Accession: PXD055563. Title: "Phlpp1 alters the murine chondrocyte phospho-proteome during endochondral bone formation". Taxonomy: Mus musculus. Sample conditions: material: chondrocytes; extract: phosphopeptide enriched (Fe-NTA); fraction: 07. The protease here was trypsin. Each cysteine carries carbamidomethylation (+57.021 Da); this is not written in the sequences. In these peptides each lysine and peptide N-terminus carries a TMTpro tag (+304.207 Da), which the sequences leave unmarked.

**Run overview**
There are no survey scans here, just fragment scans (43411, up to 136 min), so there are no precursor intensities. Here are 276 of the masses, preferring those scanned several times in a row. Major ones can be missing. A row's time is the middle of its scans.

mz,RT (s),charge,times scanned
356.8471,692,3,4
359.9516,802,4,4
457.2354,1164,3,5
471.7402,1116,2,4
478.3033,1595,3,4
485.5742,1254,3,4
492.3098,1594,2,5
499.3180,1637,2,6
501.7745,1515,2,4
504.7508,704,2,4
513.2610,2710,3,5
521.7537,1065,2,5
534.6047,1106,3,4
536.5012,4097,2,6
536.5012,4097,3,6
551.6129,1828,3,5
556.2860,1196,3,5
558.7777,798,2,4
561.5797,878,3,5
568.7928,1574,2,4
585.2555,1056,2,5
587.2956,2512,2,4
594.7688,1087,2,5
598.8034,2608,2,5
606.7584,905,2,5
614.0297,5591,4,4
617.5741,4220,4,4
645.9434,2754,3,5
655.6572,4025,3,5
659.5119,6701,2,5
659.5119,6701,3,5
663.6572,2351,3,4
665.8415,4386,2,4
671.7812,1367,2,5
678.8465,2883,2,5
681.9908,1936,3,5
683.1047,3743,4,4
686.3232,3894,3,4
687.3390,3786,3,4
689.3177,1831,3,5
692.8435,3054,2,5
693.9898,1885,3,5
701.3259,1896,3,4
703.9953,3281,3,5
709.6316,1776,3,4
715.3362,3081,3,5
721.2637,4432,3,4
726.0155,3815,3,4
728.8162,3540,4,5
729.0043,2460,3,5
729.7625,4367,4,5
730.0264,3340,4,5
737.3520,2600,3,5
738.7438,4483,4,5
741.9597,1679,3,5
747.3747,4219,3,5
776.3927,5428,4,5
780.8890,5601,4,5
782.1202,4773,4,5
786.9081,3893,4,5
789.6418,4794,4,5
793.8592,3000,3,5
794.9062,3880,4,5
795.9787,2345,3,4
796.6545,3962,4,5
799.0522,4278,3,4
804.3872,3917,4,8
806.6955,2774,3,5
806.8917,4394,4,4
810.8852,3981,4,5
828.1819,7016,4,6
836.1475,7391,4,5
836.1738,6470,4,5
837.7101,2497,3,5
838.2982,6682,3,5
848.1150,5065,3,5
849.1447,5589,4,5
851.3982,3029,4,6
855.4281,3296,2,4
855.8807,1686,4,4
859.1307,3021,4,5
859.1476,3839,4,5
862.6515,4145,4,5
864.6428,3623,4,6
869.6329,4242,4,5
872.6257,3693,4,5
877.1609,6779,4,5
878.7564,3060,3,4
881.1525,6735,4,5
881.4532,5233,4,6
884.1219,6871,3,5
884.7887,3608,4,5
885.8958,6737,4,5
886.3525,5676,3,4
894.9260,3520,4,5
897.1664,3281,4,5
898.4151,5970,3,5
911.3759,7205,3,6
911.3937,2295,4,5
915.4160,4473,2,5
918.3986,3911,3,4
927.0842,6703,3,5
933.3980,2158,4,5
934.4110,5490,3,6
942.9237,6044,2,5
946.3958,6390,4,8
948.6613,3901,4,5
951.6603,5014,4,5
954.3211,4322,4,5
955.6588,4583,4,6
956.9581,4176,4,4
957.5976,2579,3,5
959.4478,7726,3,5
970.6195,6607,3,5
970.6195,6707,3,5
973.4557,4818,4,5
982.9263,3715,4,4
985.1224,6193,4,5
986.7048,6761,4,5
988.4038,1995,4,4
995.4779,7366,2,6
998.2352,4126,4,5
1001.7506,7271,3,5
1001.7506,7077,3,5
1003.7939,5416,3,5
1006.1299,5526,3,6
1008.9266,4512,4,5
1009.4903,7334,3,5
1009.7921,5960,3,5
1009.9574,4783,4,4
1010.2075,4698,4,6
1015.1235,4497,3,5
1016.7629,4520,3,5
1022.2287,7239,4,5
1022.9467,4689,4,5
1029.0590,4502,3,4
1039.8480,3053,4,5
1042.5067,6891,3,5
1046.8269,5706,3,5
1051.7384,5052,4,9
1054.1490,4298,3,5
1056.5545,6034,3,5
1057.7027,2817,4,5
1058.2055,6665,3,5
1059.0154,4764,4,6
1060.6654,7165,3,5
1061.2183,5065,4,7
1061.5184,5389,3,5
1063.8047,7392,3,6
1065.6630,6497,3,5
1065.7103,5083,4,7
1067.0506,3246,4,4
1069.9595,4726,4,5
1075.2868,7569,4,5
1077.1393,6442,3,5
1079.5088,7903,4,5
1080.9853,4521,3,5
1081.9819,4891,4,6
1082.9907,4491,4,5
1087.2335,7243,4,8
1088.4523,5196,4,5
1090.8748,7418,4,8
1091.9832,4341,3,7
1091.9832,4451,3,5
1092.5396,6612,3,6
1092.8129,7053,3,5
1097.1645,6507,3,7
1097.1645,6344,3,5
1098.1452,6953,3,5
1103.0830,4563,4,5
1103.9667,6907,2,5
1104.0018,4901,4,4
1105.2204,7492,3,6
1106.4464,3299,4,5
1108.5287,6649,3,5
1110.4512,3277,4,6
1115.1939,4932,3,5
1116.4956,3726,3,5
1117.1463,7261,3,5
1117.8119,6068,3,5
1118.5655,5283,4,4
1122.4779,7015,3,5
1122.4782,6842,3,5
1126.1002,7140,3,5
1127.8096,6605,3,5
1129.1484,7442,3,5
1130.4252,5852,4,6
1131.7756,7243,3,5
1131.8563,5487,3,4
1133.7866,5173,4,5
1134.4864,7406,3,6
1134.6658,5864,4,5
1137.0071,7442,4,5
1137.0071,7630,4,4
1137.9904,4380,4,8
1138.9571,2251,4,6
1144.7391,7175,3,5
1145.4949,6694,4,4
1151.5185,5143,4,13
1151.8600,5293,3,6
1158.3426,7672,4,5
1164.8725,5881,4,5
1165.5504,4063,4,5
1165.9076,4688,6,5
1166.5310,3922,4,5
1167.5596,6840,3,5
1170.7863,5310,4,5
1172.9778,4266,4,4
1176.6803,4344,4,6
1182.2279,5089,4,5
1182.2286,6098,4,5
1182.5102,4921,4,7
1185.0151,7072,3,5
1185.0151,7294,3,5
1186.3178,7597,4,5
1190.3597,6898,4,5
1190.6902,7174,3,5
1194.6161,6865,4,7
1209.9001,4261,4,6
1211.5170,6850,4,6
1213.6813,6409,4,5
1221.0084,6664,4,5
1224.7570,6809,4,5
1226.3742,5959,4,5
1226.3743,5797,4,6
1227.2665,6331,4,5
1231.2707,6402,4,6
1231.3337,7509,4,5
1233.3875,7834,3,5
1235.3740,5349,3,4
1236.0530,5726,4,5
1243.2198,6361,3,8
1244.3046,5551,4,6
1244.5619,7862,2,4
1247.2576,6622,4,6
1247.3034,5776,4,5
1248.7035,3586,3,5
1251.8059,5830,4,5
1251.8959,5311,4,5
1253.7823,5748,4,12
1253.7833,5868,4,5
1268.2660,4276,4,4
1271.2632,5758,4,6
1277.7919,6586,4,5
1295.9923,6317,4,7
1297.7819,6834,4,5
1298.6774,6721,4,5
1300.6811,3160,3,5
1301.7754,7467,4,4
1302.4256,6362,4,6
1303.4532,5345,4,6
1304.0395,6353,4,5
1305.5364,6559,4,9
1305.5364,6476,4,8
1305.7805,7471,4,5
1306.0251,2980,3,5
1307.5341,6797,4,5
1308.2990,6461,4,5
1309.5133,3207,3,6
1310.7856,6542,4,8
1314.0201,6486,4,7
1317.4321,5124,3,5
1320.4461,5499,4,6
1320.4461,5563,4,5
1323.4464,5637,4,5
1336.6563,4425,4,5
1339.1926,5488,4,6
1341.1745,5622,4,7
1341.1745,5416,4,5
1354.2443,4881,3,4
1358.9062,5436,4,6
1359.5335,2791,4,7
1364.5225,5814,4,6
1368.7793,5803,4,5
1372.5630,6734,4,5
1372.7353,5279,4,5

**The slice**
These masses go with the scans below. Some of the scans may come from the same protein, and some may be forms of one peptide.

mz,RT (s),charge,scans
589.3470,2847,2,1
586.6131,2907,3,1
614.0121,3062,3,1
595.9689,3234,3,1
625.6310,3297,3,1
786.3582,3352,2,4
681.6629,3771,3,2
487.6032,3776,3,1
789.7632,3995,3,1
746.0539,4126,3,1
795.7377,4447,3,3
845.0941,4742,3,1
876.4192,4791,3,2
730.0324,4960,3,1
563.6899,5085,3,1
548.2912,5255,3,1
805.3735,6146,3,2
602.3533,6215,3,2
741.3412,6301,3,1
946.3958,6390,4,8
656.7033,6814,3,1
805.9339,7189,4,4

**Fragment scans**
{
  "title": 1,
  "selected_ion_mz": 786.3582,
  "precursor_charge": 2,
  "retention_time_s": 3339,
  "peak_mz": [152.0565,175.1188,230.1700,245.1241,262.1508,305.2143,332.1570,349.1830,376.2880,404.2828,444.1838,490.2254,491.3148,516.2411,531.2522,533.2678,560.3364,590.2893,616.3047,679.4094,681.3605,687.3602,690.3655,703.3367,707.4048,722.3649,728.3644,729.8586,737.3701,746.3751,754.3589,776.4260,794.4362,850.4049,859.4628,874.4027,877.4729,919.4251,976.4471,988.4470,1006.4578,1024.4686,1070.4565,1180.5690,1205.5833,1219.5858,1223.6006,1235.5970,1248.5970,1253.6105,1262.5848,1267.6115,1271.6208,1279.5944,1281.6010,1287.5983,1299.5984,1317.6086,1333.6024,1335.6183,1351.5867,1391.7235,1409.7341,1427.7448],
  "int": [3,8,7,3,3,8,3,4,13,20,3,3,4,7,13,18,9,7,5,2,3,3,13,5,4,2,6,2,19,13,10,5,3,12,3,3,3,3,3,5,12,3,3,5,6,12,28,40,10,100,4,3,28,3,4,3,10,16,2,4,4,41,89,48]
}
Explained peaks:
175.1188	y1+
245.1241	y2-NH3+
262.1508	y2+
305.2143	cleaved tag
332.1570	y3-NH3+
349.1830	y3+
376.2880	a1+
404.2828	b1+
491.3148	b2+
516.2411	y5-NH3+
533.2678	y5+
560.3364	b3-H3PO4+
616.3047	y6-CH4SO+
703.3367	y7-CH4SO+
707.4048	b4-H3PO4+
737.3701	precursor-H3PO4++
754.3589	precursor-CH4SO++
794.4362	b5-H3PO4+
850.4049	y8-CH4SO+
874.4027	b5-H2O+
1070.4565	y10-H3PO4+
1333.6024	b10-CH4SO+
Candidate peptides:
* VSS(ph)FSM(ox)PSSSR: probable
Source protein: Inositol 1,4,5-trisphosphate-gated calcium channel ITPR3 (Itpr3, P70227)

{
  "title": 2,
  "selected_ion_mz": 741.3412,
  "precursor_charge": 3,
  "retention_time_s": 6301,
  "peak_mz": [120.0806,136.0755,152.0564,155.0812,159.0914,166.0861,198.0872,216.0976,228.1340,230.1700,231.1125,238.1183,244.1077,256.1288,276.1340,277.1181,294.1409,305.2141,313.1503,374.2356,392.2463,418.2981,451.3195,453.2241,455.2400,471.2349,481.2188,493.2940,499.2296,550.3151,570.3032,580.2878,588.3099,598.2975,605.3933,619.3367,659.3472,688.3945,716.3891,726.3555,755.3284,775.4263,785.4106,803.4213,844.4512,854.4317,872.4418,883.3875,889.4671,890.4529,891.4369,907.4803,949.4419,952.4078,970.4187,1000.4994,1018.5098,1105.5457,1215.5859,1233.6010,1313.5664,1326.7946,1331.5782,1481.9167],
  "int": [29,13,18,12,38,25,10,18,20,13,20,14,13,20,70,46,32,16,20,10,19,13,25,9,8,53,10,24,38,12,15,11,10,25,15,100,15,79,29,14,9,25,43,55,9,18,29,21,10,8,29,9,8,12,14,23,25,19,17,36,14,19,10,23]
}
Explained peaks:
120.0806	immonium F
155.0812	int. PG
159.0914	immonium W
166.0861	y1+
198.0872	int. SQ-H2O
216.0976	int. SQ
228.1340	int. VQ
238.1183	int. PGT-H2O
244.1077	int. GW
256.1288	int. PGT
276.1340	y2-H2O+
277.1181	y2-NH3+
294.1409	y2+
305.2141	cleaved tag
313.1503	int. SQP
392.2463	b1+
471.2349	int. GWVQ
493.2940	b2+
499.2296	int. PGTGW
550.3151	b3+
598.2975	int. PGTGWV
619.3367	b4-H3PO4+
716.3891	b5-H3PO4+
803.4213	b6-H3PO4+
883.3875	b6-H2O+
890.4529	b7-H3PO4+
891.4369	y8+
970.4187	b7-H2O+
1018.5098	b8-H3PO4+
1105.5457	b9-H3PO4+
1233.6010	b10-H3PO4+
1313.5664	b10-H2O+
1331.5782	b10+
Candidate peptides:
* STGS(ph)PSSQSQPGTGWVQF: confident
Source protein: Adaptin ear-binding coat-associated protein 2 (Necap2, Q9D1J1)

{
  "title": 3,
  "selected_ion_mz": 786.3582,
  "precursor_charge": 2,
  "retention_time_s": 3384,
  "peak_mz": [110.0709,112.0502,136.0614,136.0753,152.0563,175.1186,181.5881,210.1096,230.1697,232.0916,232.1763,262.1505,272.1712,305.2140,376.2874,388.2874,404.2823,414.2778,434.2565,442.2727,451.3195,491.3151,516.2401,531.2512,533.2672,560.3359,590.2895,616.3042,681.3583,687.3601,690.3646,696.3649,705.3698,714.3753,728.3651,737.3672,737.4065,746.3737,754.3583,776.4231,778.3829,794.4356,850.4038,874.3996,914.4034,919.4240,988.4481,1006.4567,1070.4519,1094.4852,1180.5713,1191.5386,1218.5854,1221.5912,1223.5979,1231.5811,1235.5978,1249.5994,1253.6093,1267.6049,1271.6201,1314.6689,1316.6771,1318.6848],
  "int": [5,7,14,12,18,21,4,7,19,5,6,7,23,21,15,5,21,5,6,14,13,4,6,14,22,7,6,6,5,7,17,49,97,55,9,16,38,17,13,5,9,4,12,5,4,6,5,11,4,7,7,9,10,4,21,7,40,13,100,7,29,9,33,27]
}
The same precursor as scan 1. Shared peaks include that scan's b1+, b2+, y1+, y2+ and y5+.
Explained peaks:
175.1186	y1+
262.1505	y2+
305.2140	cleaved tag
376.2874	a1+
404.2823	b1+
491.3151	b2+
516.2401	y5-NH3+
533.2672	y5+
560.3359	b3-H3PO4+
616.3042	y6-CH4SO+
737.3672	precursor-H3PO4++
754.3583	precursor-CH4SO++
794.4356	b5-H3PO4+
850.4038	y8-CH4SO+
874.3996	b5-H2O+
914.4034	y8+
1070.4519	y10-H3PO4+
Candidate peptides:
* VSS(ph)FSM(ox)PSSSR: probable
Source protein: Inositol 1,4,5-trisphosphate-gated calcium channel ITPR3 (Itpr3, P70227)

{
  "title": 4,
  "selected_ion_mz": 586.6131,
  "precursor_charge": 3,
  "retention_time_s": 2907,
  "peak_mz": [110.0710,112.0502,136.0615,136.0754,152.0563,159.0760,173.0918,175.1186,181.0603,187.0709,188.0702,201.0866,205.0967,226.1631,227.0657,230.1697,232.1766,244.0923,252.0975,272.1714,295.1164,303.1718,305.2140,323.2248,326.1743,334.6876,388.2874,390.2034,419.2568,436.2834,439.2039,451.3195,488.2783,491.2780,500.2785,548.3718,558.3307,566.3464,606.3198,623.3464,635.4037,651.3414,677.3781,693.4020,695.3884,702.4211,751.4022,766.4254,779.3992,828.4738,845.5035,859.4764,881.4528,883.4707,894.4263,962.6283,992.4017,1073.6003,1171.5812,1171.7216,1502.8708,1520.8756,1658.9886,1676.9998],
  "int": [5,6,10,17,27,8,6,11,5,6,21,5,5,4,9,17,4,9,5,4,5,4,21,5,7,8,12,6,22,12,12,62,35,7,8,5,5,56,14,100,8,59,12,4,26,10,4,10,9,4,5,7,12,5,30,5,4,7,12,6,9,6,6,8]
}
Explained peaks:
136.0754	immonium Y
159.0760	int. DA-CO
173.0918	int. AE-CO
187.0709	int. DA
201.0866	int. AE
226.1631	y1++
244.0923	int. QD
305.2140	cleaved tag
419.2568	b1+
451.3195	y1+
488.2783	b2-H3PO4+
566.3464	y2+
651.3414	b3-H3PO4+
677.3781	y3-H2O+
695.3884	y3+
766.4254	y4+
779.3992	b4-H3PO4+
881.4528	y5+
894.4263	b5-H3PO4+
992.4017	b5+
Candidate peptides:
* NS(ph)YQDAEDK: confident
Source protein: Caldesmon 1 (Cald1, E9QA16)

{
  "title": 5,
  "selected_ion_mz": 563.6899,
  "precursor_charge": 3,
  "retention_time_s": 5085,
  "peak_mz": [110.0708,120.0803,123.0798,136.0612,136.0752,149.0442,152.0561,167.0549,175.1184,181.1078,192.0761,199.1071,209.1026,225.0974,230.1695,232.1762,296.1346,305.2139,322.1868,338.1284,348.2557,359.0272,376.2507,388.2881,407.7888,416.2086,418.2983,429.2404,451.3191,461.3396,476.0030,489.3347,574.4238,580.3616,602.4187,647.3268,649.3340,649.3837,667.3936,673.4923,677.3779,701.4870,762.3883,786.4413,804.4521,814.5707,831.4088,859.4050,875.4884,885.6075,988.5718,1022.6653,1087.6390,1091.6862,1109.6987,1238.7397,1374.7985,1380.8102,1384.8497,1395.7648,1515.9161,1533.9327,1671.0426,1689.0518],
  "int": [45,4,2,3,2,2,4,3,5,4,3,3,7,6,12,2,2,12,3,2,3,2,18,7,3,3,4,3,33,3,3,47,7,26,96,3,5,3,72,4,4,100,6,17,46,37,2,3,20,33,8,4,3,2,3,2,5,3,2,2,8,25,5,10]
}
Explained peaks:
110.0708	immonium H
181.1078	int. AH-CO
209.1026	int. AH
225.0974	int. HS
296.1346	int. AHS
305.2139	cleaved tag
322.1868	int. LAH
348.2557	a1+
376.2507	b1+
429.2404	y5-H2O++
451.3191	y1+
461.3396	a2+
489.3347	b2+
574.4238	a3+
580.3616	y2+
602.4187	b3+
649.3837	y3-H2O+
667.3936	y3+
673.4923	a4+
701.4870	b4+
786.4413	y4-H2O+
804.4521	y4+
814.5707	b5+
875.4884	y5+
885.6075	b6+
988.5718	y6+
1022.6653	b7+
1087.6390	y7+
1091.6862	b8-H2O+
1109.6987	b8+
1238.7397	b9+
1689.0518	precursor+
Candidate peptides:
* ALIVLAHSEK: confident
Source protein: NAD(P)H dehydrogenase [quinone] 1 (Nqo1, Q64669)

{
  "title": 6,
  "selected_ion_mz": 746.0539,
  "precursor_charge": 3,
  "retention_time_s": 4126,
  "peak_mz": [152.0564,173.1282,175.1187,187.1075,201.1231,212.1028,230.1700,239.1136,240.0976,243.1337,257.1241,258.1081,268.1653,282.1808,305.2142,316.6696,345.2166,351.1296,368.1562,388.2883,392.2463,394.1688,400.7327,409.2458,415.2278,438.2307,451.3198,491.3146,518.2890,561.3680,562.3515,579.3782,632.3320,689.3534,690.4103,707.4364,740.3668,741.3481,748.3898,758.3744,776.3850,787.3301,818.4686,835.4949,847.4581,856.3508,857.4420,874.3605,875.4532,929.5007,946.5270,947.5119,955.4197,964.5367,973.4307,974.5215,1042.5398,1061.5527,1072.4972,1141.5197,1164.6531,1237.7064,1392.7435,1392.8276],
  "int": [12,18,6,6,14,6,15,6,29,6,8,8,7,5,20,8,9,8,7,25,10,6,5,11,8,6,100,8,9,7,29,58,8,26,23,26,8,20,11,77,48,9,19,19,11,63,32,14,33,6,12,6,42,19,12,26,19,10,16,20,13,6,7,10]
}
Explained peaks:
173.1282	int. SL-CO
187.1075	int. SV
201.1231	int. SL
240.0976	int. EQ-H2O
243.1337	int. LE
257.1241	int. QQ
258.1081	int. EQ
305.2142	cleaved tag
392.2463	b1+
451.3198	y1+
518.2890	b3-H3PO4+
561.3680	y2-H2O+
562.3515	y2-NH3+
579.3782	y2+
632.3320	b4-H3PO4+
689.3534	b5-H3PO4+
690.4103	y3-NH3+
707.4364	y3+
776.3850	b6-H3PO4+
787.3301	b5+
818.4686	y4-NH3+
835.4949	y4+
856.3508	b6-H2O+
874.3605	b6+
875.4532	b7-H3PO4+
946.5270	y5-H2O+
947.5119	y5-NH3+
955.4197	b7-H2O+
964.5367	y5+
973.4307	b7+
974.5215	b8-H3PO4+
1061.5527	b9-H3PO4+
1072.4972	b8+
1141.5197	b9-H2O+
1164.6531	y7+
Candidate peptides:
* SGS(ph)NGSVVSLEQQQK: probable
Source protein: Kinesin-like protein KIF7 (Kif7, B7ZNG0)

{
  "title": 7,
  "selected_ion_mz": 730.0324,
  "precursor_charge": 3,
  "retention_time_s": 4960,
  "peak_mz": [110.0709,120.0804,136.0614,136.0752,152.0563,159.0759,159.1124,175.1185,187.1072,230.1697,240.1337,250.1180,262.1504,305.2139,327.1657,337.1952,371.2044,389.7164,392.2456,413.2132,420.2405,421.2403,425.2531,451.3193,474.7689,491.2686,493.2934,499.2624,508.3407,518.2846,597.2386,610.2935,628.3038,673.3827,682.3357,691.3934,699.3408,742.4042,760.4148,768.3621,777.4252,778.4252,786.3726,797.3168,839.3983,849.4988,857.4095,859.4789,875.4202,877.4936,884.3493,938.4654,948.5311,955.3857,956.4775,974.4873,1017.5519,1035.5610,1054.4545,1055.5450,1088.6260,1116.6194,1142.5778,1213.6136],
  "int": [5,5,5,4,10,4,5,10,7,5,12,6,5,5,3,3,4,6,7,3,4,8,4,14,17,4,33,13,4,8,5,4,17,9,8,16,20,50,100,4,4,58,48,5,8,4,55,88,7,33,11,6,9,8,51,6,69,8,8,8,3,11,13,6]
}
Explained peaks:
159.0759	int. AS
159.1124	int. SV-CO
175.1185	y1+
187.1072	int. SV
262.1504	y2+
305.2139	cleaved tag
392.2456	b1+
413.2132	y4-NH3+
493.2934	b2+
499.2624	y5-H3PO4+
597.2386	y5+
628.3038	y6-H3PO4+
673.3827	b4-H2O+
691.3934	b4+
699.3408	y7-H3PO4+
760.4148	b5-H2O+
778.4252	b5+
786.3726	y8-H3PO4+
797.3168	y7+
839.3983	y17-H2O++
849.4988	a6+
857.4095	y9-H3PO4+
859.4789	b6-H2O+
877.4936	b6+
884.3493	y8+
948.5311	b7+
955.3857	y9+
956.4775	y10-H3PO4+
1017.5519	b8-H2O+
1035.5610	b8+
1054.4545	y10+
1055.5450	y11-H3PO4+
1116.6194	b9-H2O+
1142.5778	y12-H3PO4+
1213.6136	y13-H3PO4+
Candidate peptides:
* STPTSVASVVASAES(ph)PASR: confident
Source protein: Transcriptional repressor p66 alpha (Gatad2a, Q8CHY6)

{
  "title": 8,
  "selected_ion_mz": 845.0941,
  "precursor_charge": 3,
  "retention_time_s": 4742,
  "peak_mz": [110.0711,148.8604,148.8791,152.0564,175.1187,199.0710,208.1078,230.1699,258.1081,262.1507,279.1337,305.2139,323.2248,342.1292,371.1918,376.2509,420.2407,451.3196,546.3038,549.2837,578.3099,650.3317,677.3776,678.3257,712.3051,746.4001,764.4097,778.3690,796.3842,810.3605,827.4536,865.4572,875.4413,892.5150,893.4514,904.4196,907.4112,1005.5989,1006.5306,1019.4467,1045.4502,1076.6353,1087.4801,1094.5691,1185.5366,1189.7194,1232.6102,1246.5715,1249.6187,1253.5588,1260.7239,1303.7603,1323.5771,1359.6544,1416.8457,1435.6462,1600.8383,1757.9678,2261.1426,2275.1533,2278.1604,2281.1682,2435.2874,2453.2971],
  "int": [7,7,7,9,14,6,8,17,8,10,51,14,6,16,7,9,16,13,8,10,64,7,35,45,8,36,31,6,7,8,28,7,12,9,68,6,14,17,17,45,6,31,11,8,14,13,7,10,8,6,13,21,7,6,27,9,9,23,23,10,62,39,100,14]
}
Explained peaks:
175.1187	y1+
262.1507	y2+
305.2139	cleaved tag
342.1292	int. PED
420.2407	b1+
549.2837	b2+
650.3317	a3+
678.3257	b3+
892.5150	y5-H3PO4+
904.4196	b5+
1005.5989	y6-H3PO4+
1019.4467	b6+
1076.6353	y7-H3PO4+
1189.7194	y8-H3PO4+
1246.5715	b8+
1303.7603	y9-H3PO4+
1359.6544	b9+
1416.8457	y10-H3PO4+
1757.9678	y13-H3PO4+
Candidate peptides:
* DEEPEDINIAIS(ph)KESR: probable
* DEEPEDINIAISKES(ph)R: unlikely
Localization is not certain.
Source protein: Keratinocyte-associated transmembrane protein 2 (Kct2, Q8K201) (or a close relative)

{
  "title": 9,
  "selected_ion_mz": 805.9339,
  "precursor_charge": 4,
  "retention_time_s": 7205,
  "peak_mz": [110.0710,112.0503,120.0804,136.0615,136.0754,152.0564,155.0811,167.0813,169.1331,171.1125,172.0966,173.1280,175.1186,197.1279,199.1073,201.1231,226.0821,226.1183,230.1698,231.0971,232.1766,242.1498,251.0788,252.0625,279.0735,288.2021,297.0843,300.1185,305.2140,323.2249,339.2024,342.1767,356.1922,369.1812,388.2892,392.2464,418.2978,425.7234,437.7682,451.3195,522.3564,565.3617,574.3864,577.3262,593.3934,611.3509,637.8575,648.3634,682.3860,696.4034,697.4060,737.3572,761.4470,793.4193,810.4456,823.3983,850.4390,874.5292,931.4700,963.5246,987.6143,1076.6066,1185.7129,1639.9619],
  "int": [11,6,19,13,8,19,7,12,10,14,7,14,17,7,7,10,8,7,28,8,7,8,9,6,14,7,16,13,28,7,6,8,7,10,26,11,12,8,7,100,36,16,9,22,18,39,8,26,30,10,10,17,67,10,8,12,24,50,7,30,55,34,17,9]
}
Explained peaks:
120.0804	immonium F
305.2140	cleaved tag
392.2464	b1+
451.3195	y1+
737.3572	b4+
850.4390	b5+
963.5246	b6+
Candidate peptides:
* SDTELLGLS(ph)AQDLRDPGSVIVAFK as its M+1 isotope: possible
* SDTELLGLSAQDLRDPGS(ph)VIVAFK as its M+1 isotope: unlikely
Localization is not certain.
Source protein: Lysine-specific demethylase 5C (Kdm5c, P41230), if the peptide is right

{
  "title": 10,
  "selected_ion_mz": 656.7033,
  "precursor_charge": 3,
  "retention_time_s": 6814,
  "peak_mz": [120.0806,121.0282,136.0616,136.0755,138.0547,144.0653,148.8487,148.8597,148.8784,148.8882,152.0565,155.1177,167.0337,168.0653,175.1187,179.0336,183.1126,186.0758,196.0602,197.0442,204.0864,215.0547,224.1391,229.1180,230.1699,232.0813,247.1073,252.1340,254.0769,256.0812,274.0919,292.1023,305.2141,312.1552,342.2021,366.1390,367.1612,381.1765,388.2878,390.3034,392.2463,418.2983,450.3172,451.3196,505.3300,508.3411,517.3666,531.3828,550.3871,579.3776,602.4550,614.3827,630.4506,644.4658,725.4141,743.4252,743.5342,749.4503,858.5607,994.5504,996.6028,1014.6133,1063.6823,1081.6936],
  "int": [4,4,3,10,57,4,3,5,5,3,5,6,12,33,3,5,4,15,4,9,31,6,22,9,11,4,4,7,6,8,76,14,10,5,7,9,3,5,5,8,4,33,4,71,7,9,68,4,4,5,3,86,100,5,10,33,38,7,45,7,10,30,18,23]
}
Explained peaks:
136.0755	immonium Y
229.1180	int. LD
305.2141	cleaved tag
342.2021	int. LLD
390.3034	a1+
418.2983	b1+
451.3196	y1+
517.3666	b2+
602.4550	a3+
614.3827	y2+
630.4506	b3+
725.4141	y3-H2O+
743.4252	y3+
743.5342	b4+
858.5607	b5+
1014.6133	b7-H3PO4+
Candidate peptides:
* IVLLDSS(ph)LEYK: possible
* IVLLDS(ph)SLEYK: possible
Localization is not certain.
Source protein: T-complex protein 1 subunit gamma (Cct3, P80318)

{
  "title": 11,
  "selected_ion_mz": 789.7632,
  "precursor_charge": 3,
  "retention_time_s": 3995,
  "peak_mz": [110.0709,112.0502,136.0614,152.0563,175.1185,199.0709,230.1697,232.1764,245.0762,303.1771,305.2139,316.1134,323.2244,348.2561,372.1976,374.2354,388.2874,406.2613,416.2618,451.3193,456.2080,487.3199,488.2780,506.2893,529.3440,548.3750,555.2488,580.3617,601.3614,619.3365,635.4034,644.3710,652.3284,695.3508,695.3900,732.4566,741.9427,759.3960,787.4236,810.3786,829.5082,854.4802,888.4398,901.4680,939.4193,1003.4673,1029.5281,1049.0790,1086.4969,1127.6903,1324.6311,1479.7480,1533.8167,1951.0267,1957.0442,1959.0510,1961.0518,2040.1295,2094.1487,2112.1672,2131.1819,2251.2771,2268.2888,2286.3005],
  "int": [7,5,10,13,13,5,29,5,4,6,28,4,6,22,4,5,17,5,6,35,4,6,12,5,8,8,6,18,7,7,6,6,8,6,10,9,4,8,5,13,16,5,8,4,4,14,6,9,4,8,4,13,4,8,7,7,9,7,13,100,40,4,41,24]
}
Explained peaks:
305.2139	cleaved tag
451.3193	y1+
488.2780	b3-H3PO4+
580.3617	y2+
601.3614	b4-H3PO4+
695.3900	y3+
741.9427	y7++
787.4236	b6-H3PO4+
901.4680	b7-H3PO4+
1029.5281	b8-H3PO4+
1127.6903	y4+
Candidate peptides:
* GGS(ph)LGENQIKDEK: probable
Source protein: Caldesmon 1 (Cald1, E9QA16)

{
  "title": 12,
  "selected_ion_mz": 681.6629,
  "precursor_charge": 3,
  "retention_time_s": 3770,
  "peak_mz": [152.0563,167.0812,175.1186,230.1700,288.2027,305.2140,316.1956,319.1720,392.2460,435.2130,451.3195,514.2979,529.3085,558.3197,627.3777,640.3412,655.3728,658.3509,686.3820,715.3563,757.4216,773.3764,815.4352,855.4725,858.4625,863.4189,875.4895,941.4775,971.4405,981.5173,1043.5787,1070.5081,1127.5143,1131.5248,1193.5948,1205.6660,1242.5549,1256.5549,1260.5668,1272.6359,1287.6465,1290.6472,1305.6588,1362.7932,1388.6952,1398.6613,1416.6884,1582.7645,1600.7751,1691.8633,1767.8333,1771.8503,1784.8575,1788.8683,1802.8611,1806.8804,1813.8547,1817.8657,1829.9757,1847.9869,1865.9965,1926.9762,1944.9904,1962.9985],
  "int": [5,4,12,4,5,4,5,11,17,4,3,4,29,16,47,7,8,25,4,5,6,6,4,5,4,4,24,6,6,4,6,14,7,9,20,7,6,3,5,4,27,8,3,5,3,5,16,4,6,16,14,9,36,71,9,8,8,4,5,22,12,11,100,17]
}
Explained peaks:
175.1186	y1+
305.2140	cleaved tag
529.3085	y5+
640.3412	y6-H2O+
658.3509	y6+
773.3764	y7+
858.4625	b5-NH3+
875.4895	b5+
971.4405	y9-H3PO4+
1043.5787	b7-H3PO4+
1070.5081	y10-H3PO4+
1242.5549	y12-H3PO4+
1287.6465	b9-H3PO4+
1398.6613	y13-H3PO4+
1416.6884	b10-H3PO4+
1600.7751	b12-H3PO4+
Candidate peptides:
* LERGDVS(ph)EDEPSLGR: confident
Source protein: mRNA cap guanine-N(7) methyltransferase (Rnmt, Q9D0L8)

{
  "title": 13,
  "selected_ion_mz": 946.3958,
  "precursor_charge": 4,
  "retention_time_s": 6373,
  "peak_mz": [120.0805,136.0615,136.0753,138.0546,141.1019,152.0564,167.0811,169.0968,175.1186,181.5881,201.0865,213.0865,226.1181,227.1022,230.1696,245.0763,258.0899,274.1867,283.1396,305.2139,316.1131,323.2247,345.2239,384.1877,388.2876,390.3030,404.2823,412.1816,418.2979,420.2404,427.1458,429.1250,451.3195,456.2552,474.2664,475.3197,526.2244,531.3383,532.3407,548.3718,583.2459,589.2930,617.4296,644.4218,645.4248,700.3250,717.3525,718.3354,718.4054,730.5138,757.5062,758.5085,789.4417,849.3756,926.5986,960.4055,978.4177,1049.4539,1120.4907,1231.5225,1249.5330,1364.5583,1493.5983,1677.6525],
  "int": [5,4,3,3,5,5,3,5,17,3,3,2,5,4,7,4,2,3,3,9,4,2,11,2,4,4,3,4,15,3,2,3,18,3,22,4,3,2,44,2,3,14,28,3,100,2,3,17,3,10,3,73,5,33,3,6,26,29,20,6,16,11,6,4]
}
Explained peaks: no assignments
Candidate peptides: unassigned

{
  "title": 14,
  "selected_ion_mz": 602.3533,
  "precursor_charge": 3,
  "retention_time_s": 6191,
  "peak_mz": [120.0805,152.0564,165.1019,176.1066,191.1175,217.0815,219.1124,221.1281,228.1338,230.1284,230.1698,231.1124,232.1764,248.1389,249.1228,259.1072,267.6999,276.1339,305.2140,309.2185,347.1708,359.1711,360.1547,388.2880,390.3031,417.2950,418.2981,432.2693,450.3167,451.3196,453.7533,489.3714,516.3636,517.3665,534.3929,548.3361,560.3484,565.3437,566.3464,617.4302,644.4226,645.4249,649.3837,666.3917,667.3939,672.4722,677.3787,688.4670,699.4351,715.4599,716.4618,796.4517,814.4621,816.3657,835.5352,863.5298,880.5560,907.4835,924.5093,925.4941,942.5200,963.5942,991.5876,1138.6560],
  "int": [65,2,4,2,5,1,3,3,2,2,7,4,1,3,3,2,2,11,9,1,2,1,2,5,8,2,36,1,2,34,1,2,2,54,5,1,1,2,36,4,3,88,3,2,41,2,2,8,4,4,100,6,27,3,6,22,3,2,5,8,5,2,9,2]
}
Explained peaks:
120.0805	immonium F
191.1175	int. AF-CO
217.0815	int. TD
219.1124	int. AF
221.1281	int. FT-CO
228.1338	int. VQ
231.1124	int. FT-H2O
248.1389	int. FQ-CO
249.1228	int. FT
276.1339	int. FQ
305.2140	cleaved tag
347.1708	int. QAF
390.3031	a1+
418.2981	b1+
451.3196	y1+
489.3714	a2+
517.3665	b2+
548.3361	y2-H2O+
566.3464	y2+
617.4302	a3+
645.4249	b3+
649.3837	y3-H2O+
667.3939	y3+
688.4670	a4+
699.4351	b4-NH3+
716.4618	b4+
796.4517	y4-H2O+
814.4621	y4+
835.5352	a5+
863.5298	b5+
924.5093	y5-H2O+
925.4941	y5-NH3+
942.5200	y5+
963.5942	a6+
991.5876	b6+
1138.6560	b7+
Candidate peptides:
* LVQAFQFTDK: confident
Source protein: Peroxiredoxin-1 (Prdx1, P35700)

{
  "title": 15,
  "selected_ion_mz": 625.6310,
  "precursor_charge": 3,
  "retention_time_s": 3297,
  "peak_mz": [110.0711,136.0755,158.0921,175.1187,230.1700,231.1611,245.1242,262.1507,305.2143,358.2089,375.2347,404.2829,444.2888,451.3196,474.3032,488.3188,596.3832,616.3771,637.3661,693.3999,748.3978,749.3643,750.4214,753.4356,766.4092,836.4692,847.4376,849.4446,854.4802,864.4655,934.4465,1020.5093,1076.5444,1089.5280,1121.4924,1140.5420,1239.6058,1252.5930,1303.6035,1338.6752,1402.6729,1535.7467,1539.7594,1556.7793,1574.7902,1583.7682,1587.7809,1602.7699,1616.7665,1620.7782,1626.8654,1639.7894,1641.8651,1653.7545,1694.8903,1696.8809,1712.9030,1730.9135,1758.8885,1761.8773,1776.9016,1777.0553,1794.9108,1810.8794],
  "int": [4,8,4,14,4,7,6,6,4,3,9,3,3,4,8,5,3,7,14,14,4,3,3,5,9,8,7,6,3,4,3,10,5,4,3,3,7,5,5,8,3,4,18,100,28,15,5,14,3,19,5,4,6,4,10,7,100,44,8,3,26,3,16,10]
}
Explained peaks:
136.0755	immonium Y
158.0921	y1-NH3+
175.1187	y1+
231.1611	b1++
245.1242	y2-NH3+
262.1507	y2+
305.2143	cleaved tag
358.2089	y3-NH3+
375.2347	y3+
474.3032	y4+
596.3832	a2+
637.3661	y5+
693.3999	b3-H3PO4+
748.3978	y6-H2O+
750.4214	b4-H3PO4+
766.4092	y6+
849.4446	y7-CH4SO+
864.4655	b5-H3PO4+
1020.5093	y9-CH4SO+
1140.5420	b7-H3PO4+
1303.6035	b8-H3PO4+
1402.6729	b9-H3PO4+
Candidate peptides:
* RYS(ph)GNM(ox)EYVISR: confident
Source protein: Serine/threonine-protein kinase LATS1 (Lats1, Q8BYR2)

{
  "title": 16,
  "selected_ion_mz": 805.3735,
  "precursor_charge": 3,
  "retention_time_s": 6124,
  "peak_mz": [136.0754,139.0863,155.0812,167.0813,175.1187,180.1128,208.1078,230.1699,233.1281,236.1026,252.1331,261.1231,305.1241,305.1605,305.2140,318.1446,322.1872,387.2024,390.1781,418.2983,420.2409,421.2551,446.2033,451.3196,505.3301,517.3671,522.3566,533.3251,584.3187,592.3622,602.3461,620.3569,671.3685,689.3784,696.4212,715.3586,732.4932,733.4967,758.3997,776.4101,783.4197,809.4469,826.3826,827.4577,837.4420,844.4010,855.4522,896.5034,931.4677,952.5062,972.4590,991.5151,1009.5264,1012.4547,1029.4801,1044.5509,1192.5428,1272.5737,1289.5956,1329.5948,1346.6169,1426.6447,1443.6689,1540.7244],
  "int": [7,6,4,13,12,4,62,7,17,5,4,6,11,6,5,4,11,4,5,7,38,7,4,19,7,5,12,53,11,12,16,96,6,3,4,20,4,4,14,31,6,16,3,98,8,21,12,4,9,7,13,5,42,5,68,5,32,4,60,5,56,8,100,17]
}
Explained peaks:
136.0754	immonium Y
155.0812	int. PG
175.1187	y1+
233.1281	int. PY-CO
252.1331	int. PPG
261.1231	int. PY
305.1605	y2-NH3+
305.2140	cleaved tag
318.1446	int. GPY
322.1872	y2+
420.2409	b1+
421.2551	y3+
446.2033	int. PYGQ
505.3301	a2+
533.3251	b2+
584.3187	y4+
592.3622	a3+
602.3461	b3-H2O+
620.3569	b3+
689.3784	b4-H2O+
715.3586	y5+
776.4101	b5-H3PO4+
826.3826	y6-H2O+
844.4010	y6+
972.4590	y7+
1012.4547	y8-NH3+
1029.4801	y8+
1192.5428	y9+
1272.5737	y10-NH3+
1289.5956	y10+
1329.5948	y11-NH3+
1346.6169	y11+
1426.6447	y12-NH3+
1443.6689	y12+
1540.7244	y13+
Candidate peptides:
* DLSSS(ph)PPGPYGQEMYVFR: probable
* DLSS(ph)SPPGPYGQEMYVFR: unlikely
Localization is not certain.
Source protein: 5'-AMP-activated protein kinase subunit beta-2 (Prkab2, Q6PAM0)

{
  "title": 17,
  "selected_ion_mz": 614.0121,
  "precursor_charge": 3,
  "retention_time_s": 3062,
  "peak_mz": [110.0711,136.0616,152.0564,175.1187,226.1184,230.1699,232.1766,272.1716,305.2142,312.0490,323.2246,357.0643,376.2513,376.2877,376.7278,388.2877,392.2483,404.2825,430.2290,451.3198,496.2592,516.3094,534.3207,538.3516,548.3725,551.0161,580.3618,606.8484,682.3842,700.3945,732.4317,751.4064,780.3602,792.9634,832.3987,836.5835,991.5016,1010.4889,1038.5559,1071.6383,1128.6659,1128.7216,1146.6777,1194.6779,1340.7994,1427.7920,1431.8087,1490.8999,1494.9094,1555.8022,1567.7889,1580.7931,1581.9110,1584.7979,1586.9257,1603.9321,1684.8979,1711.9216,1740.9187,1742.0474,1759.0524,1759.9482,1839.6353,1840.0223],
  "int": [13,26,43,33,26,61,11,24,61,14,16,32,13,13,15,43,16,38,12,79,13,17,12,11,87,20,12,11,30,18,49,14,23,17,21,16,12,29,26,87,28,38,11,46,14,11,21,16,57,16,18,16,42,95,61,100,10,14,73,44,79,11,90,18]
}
Explained peaks:
305.2142	cleaved tag
376.2877	a1+
404.2825	b1+
451.3198	y1+
548.3725	y2+
836.5835	b2+
1194.6779	b5-H3PO4+
1840.0223	precursor+
Candidate peptides:
* VKECS(ph)PK: possible
Source protein: Ubinuclein-2 (Ubn2, Q80WC1), if the peptide is right

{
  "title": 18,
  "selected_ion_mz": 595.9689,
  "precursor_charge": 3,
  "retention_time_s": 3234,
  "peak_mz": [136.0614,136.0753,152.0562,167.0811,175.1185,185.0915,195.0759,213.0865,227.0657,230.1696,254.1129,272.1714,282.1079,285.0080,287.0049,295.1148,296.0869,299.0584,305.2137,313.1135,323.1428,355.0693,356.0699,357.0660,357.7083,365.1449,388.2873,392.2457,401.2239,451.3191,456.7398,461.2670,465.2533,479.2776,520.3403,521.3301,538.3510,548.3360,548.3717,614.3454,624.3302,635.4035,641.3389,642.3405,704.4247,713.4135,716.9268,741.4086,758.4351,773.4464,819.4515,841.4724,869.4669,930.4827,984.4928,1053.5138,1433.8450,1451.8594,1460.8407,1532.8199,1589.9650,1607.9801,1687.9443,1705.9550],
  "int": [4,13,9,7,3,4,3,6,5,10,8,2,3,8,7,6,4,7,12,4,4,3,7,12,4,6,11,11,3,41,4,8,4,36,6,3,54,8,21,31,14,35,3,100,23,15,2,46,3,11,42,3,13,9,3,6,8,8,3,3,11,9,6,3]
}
Explained peaks:
136.0753	immonium Y
167.0811	int. PS-H2O
185.0915	int. PS
305.2137	cleaved tag
392.2457	b1+
451.3191	y1+
461.2670	b2-H2O+
479.2776	b2+
520.3403	y2-H2O+
538.3510	y2+
614.3454	a3+
624.3302	b3-H2O+
635.4035	y3+
642.3405	b3+
704.4247	y4-H3PO4+
713.4135	a4+
741.4086	b4+
819.4515	y5-H3PO4+
841.4724	a5+
869.4669	b5+
984.4928	b6+
1053.5138	b7-H3PO4+
Candidate peptides:
* SSYVQDS(ph)PSK: confident
Source protein: mRNA cap guanine-N(7) methyltransferase (Rnmt, Q9D0L8)

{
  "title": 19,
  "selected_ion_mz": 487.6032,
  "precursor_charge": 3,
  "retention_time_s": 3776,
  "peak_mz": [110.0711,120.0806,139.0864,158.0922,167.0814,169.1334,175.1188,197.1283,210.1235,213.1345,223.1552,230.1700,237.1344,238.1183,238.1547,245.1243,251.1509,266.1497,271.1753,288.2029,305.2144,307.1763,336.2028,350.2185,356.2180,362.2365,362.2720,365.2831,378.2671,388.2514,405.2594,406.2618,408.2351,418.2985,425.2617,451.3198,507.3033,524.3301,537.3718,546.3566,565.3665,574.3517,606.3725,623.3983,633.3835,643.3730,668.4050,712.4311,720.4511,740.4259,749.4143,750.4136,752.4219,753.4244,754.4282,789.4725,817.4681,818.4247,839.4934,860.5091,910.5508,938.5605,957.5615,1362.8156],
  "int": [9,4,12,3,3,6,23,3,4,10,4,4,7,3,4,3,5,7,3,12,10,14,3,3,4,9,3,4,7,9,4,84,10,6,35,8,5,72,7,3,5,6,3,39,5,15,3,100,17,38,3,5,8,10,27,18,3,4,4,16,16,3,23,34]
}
Explained peaks:
110.0711	immonium H
158.0922	y1-NH3+
169.1334	int. PV-CO
175.1188	y1+
197.1283	int. PV
213.1345	y3++
223.1552	int. HI-CO
237.1344	int. VH
251.1509	int. HI
271.1753	y2-NH3+
288.2029	y2+
305.2144	cleaved tag
336.2028	int. VVH
350.2185	int. VHI
378.2671	a1+
406.2618	b1+
408.2351	y3-NH3+
425.2617	y3+
507.3033	y4-NH3+
524.3301	y4+
546.3566	a3+
574.3517	b3+
606.3725	y5-NH3+
623.3983	y5+
643.3730	b4-H3PO4+
720.4511	y6+
740.4259	b5-H3PO4+
789.4725	y7-H3PO4+
839.4934	b6-H3PO4+
860.5091	y8-H3PO4+
938.5605	b7-H3PO4+
957.5615	y9-H3PO4+
Candidate peptides:
* TPAS(ph)PVVHIR: confident
Source protein: Heterogeneous nuclear ribonucleoprotein L (Hnrnpl, Q8R081)

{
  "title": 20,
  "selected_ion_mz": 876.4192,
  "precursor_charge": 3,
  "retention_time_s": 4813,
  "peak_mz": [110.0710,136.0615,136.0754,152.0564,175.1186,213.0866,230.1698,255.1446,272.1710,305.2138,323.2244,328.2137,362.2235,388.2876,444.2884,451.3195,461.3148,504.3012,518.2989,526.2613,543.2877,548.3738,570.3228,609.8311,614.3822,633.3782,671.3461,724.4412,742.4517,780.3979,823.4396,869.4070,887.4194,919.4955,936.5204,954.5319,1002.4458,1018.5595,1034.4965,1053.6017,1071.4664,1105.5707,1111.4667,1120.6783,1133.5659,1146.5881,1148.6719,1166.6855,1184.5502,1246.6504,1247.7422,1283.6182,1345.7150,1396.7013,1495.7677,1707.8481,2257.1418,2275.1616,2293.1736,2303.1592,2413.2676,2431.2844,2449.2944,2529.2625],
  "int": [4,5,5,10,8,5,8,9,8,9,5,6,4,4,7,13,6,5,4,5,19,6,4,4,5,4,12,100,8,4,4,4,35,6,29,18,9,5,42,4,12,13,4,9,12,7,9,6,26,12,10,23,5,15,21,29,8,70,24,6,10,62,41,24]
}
Explained peaks:
175.1186	y1+
213.0866	int. PD
255.1446	y2-NH3+
272.1710	y2+
305.2138	cleaved tag
328.2137	b3++
461.3148	b1+
518.2989	b7-H3PO4++
526.2613	y5-NH3+
543.2877	y5+
671.3461	y6+
724.4412	b4-H3PO4+
869.4070	y8-H2O+
887.4194	y8+
936.5204	b6-H3PO4+
1002.4458	y9+
1034.4965	b6+
1071.4664	y10-H3PO4+
1105.5707	a7+
1133.5659	b7+
1148.6719	b8-H3PO4+
1184.5502	y11-H3PO4+
1246.6504	b8+
1247.7422	b9-H3PO4+
1283.6182	y12-H3PO4+
1345.7150	b9+
1396.7013	y13-H3PO4+
1495.7677	y14-H3PO4+
1707.8481	y16-H3PO4+
Candidate peptides:
* RPPS(ph)PDVIVLS(ph)DSEQPSSPR: confident
Source protein: Transcriptional repressor p66 alpha (Gatad2a, Q8CHY6)

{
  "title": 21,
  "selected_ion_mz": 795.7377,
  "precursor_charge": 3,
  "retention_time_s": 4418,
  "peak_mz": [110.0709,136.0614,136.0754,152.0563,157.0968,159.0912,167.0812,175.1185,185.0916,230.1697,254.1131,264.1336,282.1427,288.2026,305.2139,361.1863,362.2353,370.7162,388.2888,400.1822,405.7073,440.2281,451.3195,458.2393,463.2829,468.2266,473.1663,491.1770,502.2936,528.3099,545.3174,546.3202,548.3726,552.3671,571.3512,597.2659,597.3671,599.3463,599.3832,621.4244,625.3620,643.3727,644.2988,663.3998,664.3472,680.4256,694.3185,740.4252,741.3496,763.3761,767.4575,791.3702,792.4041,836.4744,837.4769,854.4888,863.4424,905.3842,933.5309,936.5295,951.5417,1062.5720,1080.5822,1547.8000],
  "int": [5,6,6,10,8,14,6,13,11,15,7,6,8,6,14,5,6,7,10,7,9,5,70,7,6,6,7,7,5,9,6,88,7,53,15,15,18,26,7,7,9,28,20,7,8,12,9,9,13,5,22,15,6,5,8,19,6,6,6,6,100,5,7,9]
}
Explained peaks:
157.0968	int. PS-CO
159.0912	immonium W
167.0812	int. PS-H2O
185.0916	int. PS
264.1336	int. PPS-H2O
282.1427	int. PPS
305.2139	cleaved tag
362.2353	b1+
400.1822	int. PSSQ
451.3195	y1+
463.2829	b2+
468.2266	int. PPSW
546.3202	b3-H3PO4+
552.3671	y2+
597.2659	int. PPSWE
643.3727	b4-H3PO4+
644.2988	b3+
663.3998	y3-NH3+
680.4256	y3+
694.3185	int. PPPSWE
740.4252	b5-H3PO4+
741.3496	b4+
767.4575	y4+
836.4744	y5-H2O+
837.4769	b6-H3PO4+
854.4888	y5+
933.5309	y6-H2O+
951.5417	y6+
1062.5720	y7-H2O+
1080.5822	y7+
1547.8000	y11+
Candidate peptides:
* GTT(ph)PPPPSWEPSSQTK: confident
Source protein: Serine/threonine-protein kinase LATS1 (Lats1, Q8BYR2)

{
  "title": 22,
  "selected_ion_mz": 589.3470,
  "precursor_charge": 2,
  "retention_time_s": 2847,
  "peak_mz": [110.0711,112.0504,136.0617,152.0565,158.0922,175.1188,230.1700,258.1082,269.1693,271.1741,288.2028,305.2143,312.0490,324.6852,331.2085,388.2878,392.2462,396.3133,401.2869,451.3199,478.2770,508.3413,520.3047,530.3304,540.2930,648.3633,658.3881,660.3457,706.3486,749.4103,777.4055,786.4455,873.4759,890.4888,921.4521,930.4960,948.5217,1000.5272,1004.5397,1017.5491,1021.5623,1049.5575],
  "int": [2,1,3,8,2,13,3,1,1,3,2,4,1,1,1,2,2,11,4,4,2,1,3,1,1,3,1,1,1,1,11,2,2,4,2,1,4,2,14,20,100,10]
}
Explained peaks:
158.0922	y1-NH3+
175.1188	y1+
271.1741	y2-NH3+
288.2028	y2+
305.2143	cleaved tag
392.2462	b1+
401.2869	y3+
520.3047	b2+
530.3304	y4+
648.3633	b3+
658.3881	y5+
749.4103	a4+
777.4055	b4+
786.4455	y6+
890.4888	b5+
Candidate peptides:
* SQQEILR: confident
Source protein: Protein ERGIC-53 (Lman1, Q9D0F3)

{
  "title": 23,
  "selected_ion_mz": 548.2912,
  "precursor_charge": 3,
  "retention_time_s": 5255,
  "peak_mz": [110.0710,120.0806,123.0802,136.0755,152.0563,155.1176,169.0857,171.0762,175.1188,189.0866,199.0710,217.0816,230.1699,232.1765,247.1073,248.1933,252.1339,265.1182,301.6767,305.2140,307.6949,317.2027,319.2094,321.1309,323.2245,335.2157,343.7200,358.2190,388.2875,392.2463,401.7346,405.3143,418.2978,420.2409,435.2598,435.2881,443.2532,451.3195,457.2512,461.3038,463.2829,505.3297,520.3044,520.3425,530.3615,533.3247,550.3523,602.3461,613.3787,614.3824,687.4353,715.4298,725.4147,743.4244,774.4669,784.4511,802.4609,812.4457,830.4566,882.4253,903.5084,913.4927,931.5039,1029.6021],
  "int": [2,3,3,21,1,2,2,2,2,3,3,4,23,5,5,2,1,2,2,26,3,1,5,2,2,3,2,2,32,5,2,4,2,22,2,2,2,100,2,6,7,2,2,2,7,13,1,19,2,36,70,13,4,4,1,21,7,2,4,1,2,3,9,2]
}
Explained peaks:
136.0755	immonium Y
189.0866	int. SE-CO
199.0710	int. SE-H2O
217.0816	int. SE
305.2140	cleaved tag
307.6949	y2++
392.2463	a1+
420.2409	b1+
451.3195	y1+
505.3297	a2+
533.3247	b2+
602.3461	b3-H3PO4+
614.3824	y2+
715.4298	b4-H3PO4+
725.4147	y3-H2O+
743.4244	y3+
802.4609	b5-H3PO4+
812.4457	y4-H2O+
830.4566	y4+
882.4253	b5-H2O+
931.5039	b6-H3PO4+
Candidate peptides:
* DIS(ph)LSEYK: confident
Source protein: Peroxiredoxin-1 (Prdx1, P35700)

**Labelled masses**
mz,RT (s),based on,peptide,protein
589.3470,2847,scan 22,SQQEILR,Lman1
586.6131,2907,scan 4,NS(ph)YQDAEDK,Cald1
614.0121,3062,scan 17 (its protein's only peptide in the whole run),VKECS(ph)PK (uncertain),"Ubn2, if the peptide is right (rests on one peptide)"
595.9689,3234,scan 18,SSYVQDS(ph)PSK,Rnmt
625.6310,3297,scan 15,RYS(ph)GNM(ox)EYVISR,Lats1
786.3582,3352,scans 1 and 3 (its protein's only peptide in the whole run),VSS(ph)FSM(ox)PSSSR,Itpr3 (rests on one peptide)
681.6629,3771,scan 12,LERGDVS(ph)EDEPSLGR,Rnmt
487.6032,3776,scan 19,TPAS(ph)PVVHIR,Hnrnpl
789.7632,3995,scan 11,GGS(ph)LGENQIKDEK,Cald1
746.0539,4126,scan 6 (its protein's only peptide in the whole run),SGS(ph)NGSVVSLEQQQK,Kif7 (rests on one peptide)
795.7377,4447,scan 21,GTT(ph)PPPPSWEPSSQTK,Lats1
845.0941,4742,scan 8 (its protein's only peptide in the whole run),DEEPEDINIAIS(ph)KESR (site uncertain),Kct2 (or a close relative) (rests on one peptide)
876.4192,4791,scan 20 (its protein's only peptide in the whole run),RPPS(ph)PDVIVLS(ph)DSEQPSSPR,Gatad2a (rests on one peptide)
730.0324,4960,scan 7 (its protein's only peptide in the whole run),STPTSVASVVASAES(ph)PASR,Gatad2a (rests on one peptide)
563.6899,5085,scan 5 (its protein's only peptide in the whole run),ALIVLAHSEK,Nqo1 (rests on one peptide)
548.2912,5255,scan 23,DIS(ph)LSEYK,Prdx1
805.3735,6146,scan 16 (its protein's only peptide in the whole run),DLSSS(ph)PPGPYGQEMYVFR (site uncertain),Prkab2 (rests on one peptide)
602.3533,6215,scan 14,LVQAFQFTDK,Prdx1
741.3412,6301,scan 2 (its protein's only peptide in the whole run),STGS(ph)PSSQSQPGTGWVQF,Necap2 (rests on one peptide)
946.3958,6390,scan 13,no label,-
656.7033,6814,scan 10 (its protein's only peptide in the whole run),IVLLDSS(ph)LEYK (site uncertain),Cct3 (rests on one peptide)
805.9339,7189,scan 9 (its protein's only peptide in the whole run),SDTELLGLS(ph)AQDLRDPGSVIVAFK as its M+1 isotope (only a guess),"Kdm5c, if the peptide is right (rests on one peptide)"

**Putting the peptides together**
- Scans 4 and 11: 2 peptides of Caldesmon 1 (Cald1, E9QA16). These scans cover residues 175-183 and 198-210 of its 536 residues.
- Scans 7 and 20: 2 peptides of Transcriptional repressor p66 alpha (Gatad2a, Q8CHY6). These scans cover residues 93-112 and 321-339 of its 629 residues.
- Scans 12 and 18: 2 peptides of mRNA cap guanine-N(7) methyltransferase (Rnmt, Q9D0L8). These scans cover residues 58-67 and 94-108 of its 465 residues.
- Scans 14 and 23: 2 peptides of Peroxiredoxin-1 (Prdx1, P35700). These scans cover residues 28-35 and 159-168 of its 199 residues.
- Scans 15 and 21: 2 peptides of Serine/threonine-protein kinase LATS1 (Lats1, Q8BYR2). These scans cover residues 260-287 of its 1129 residues.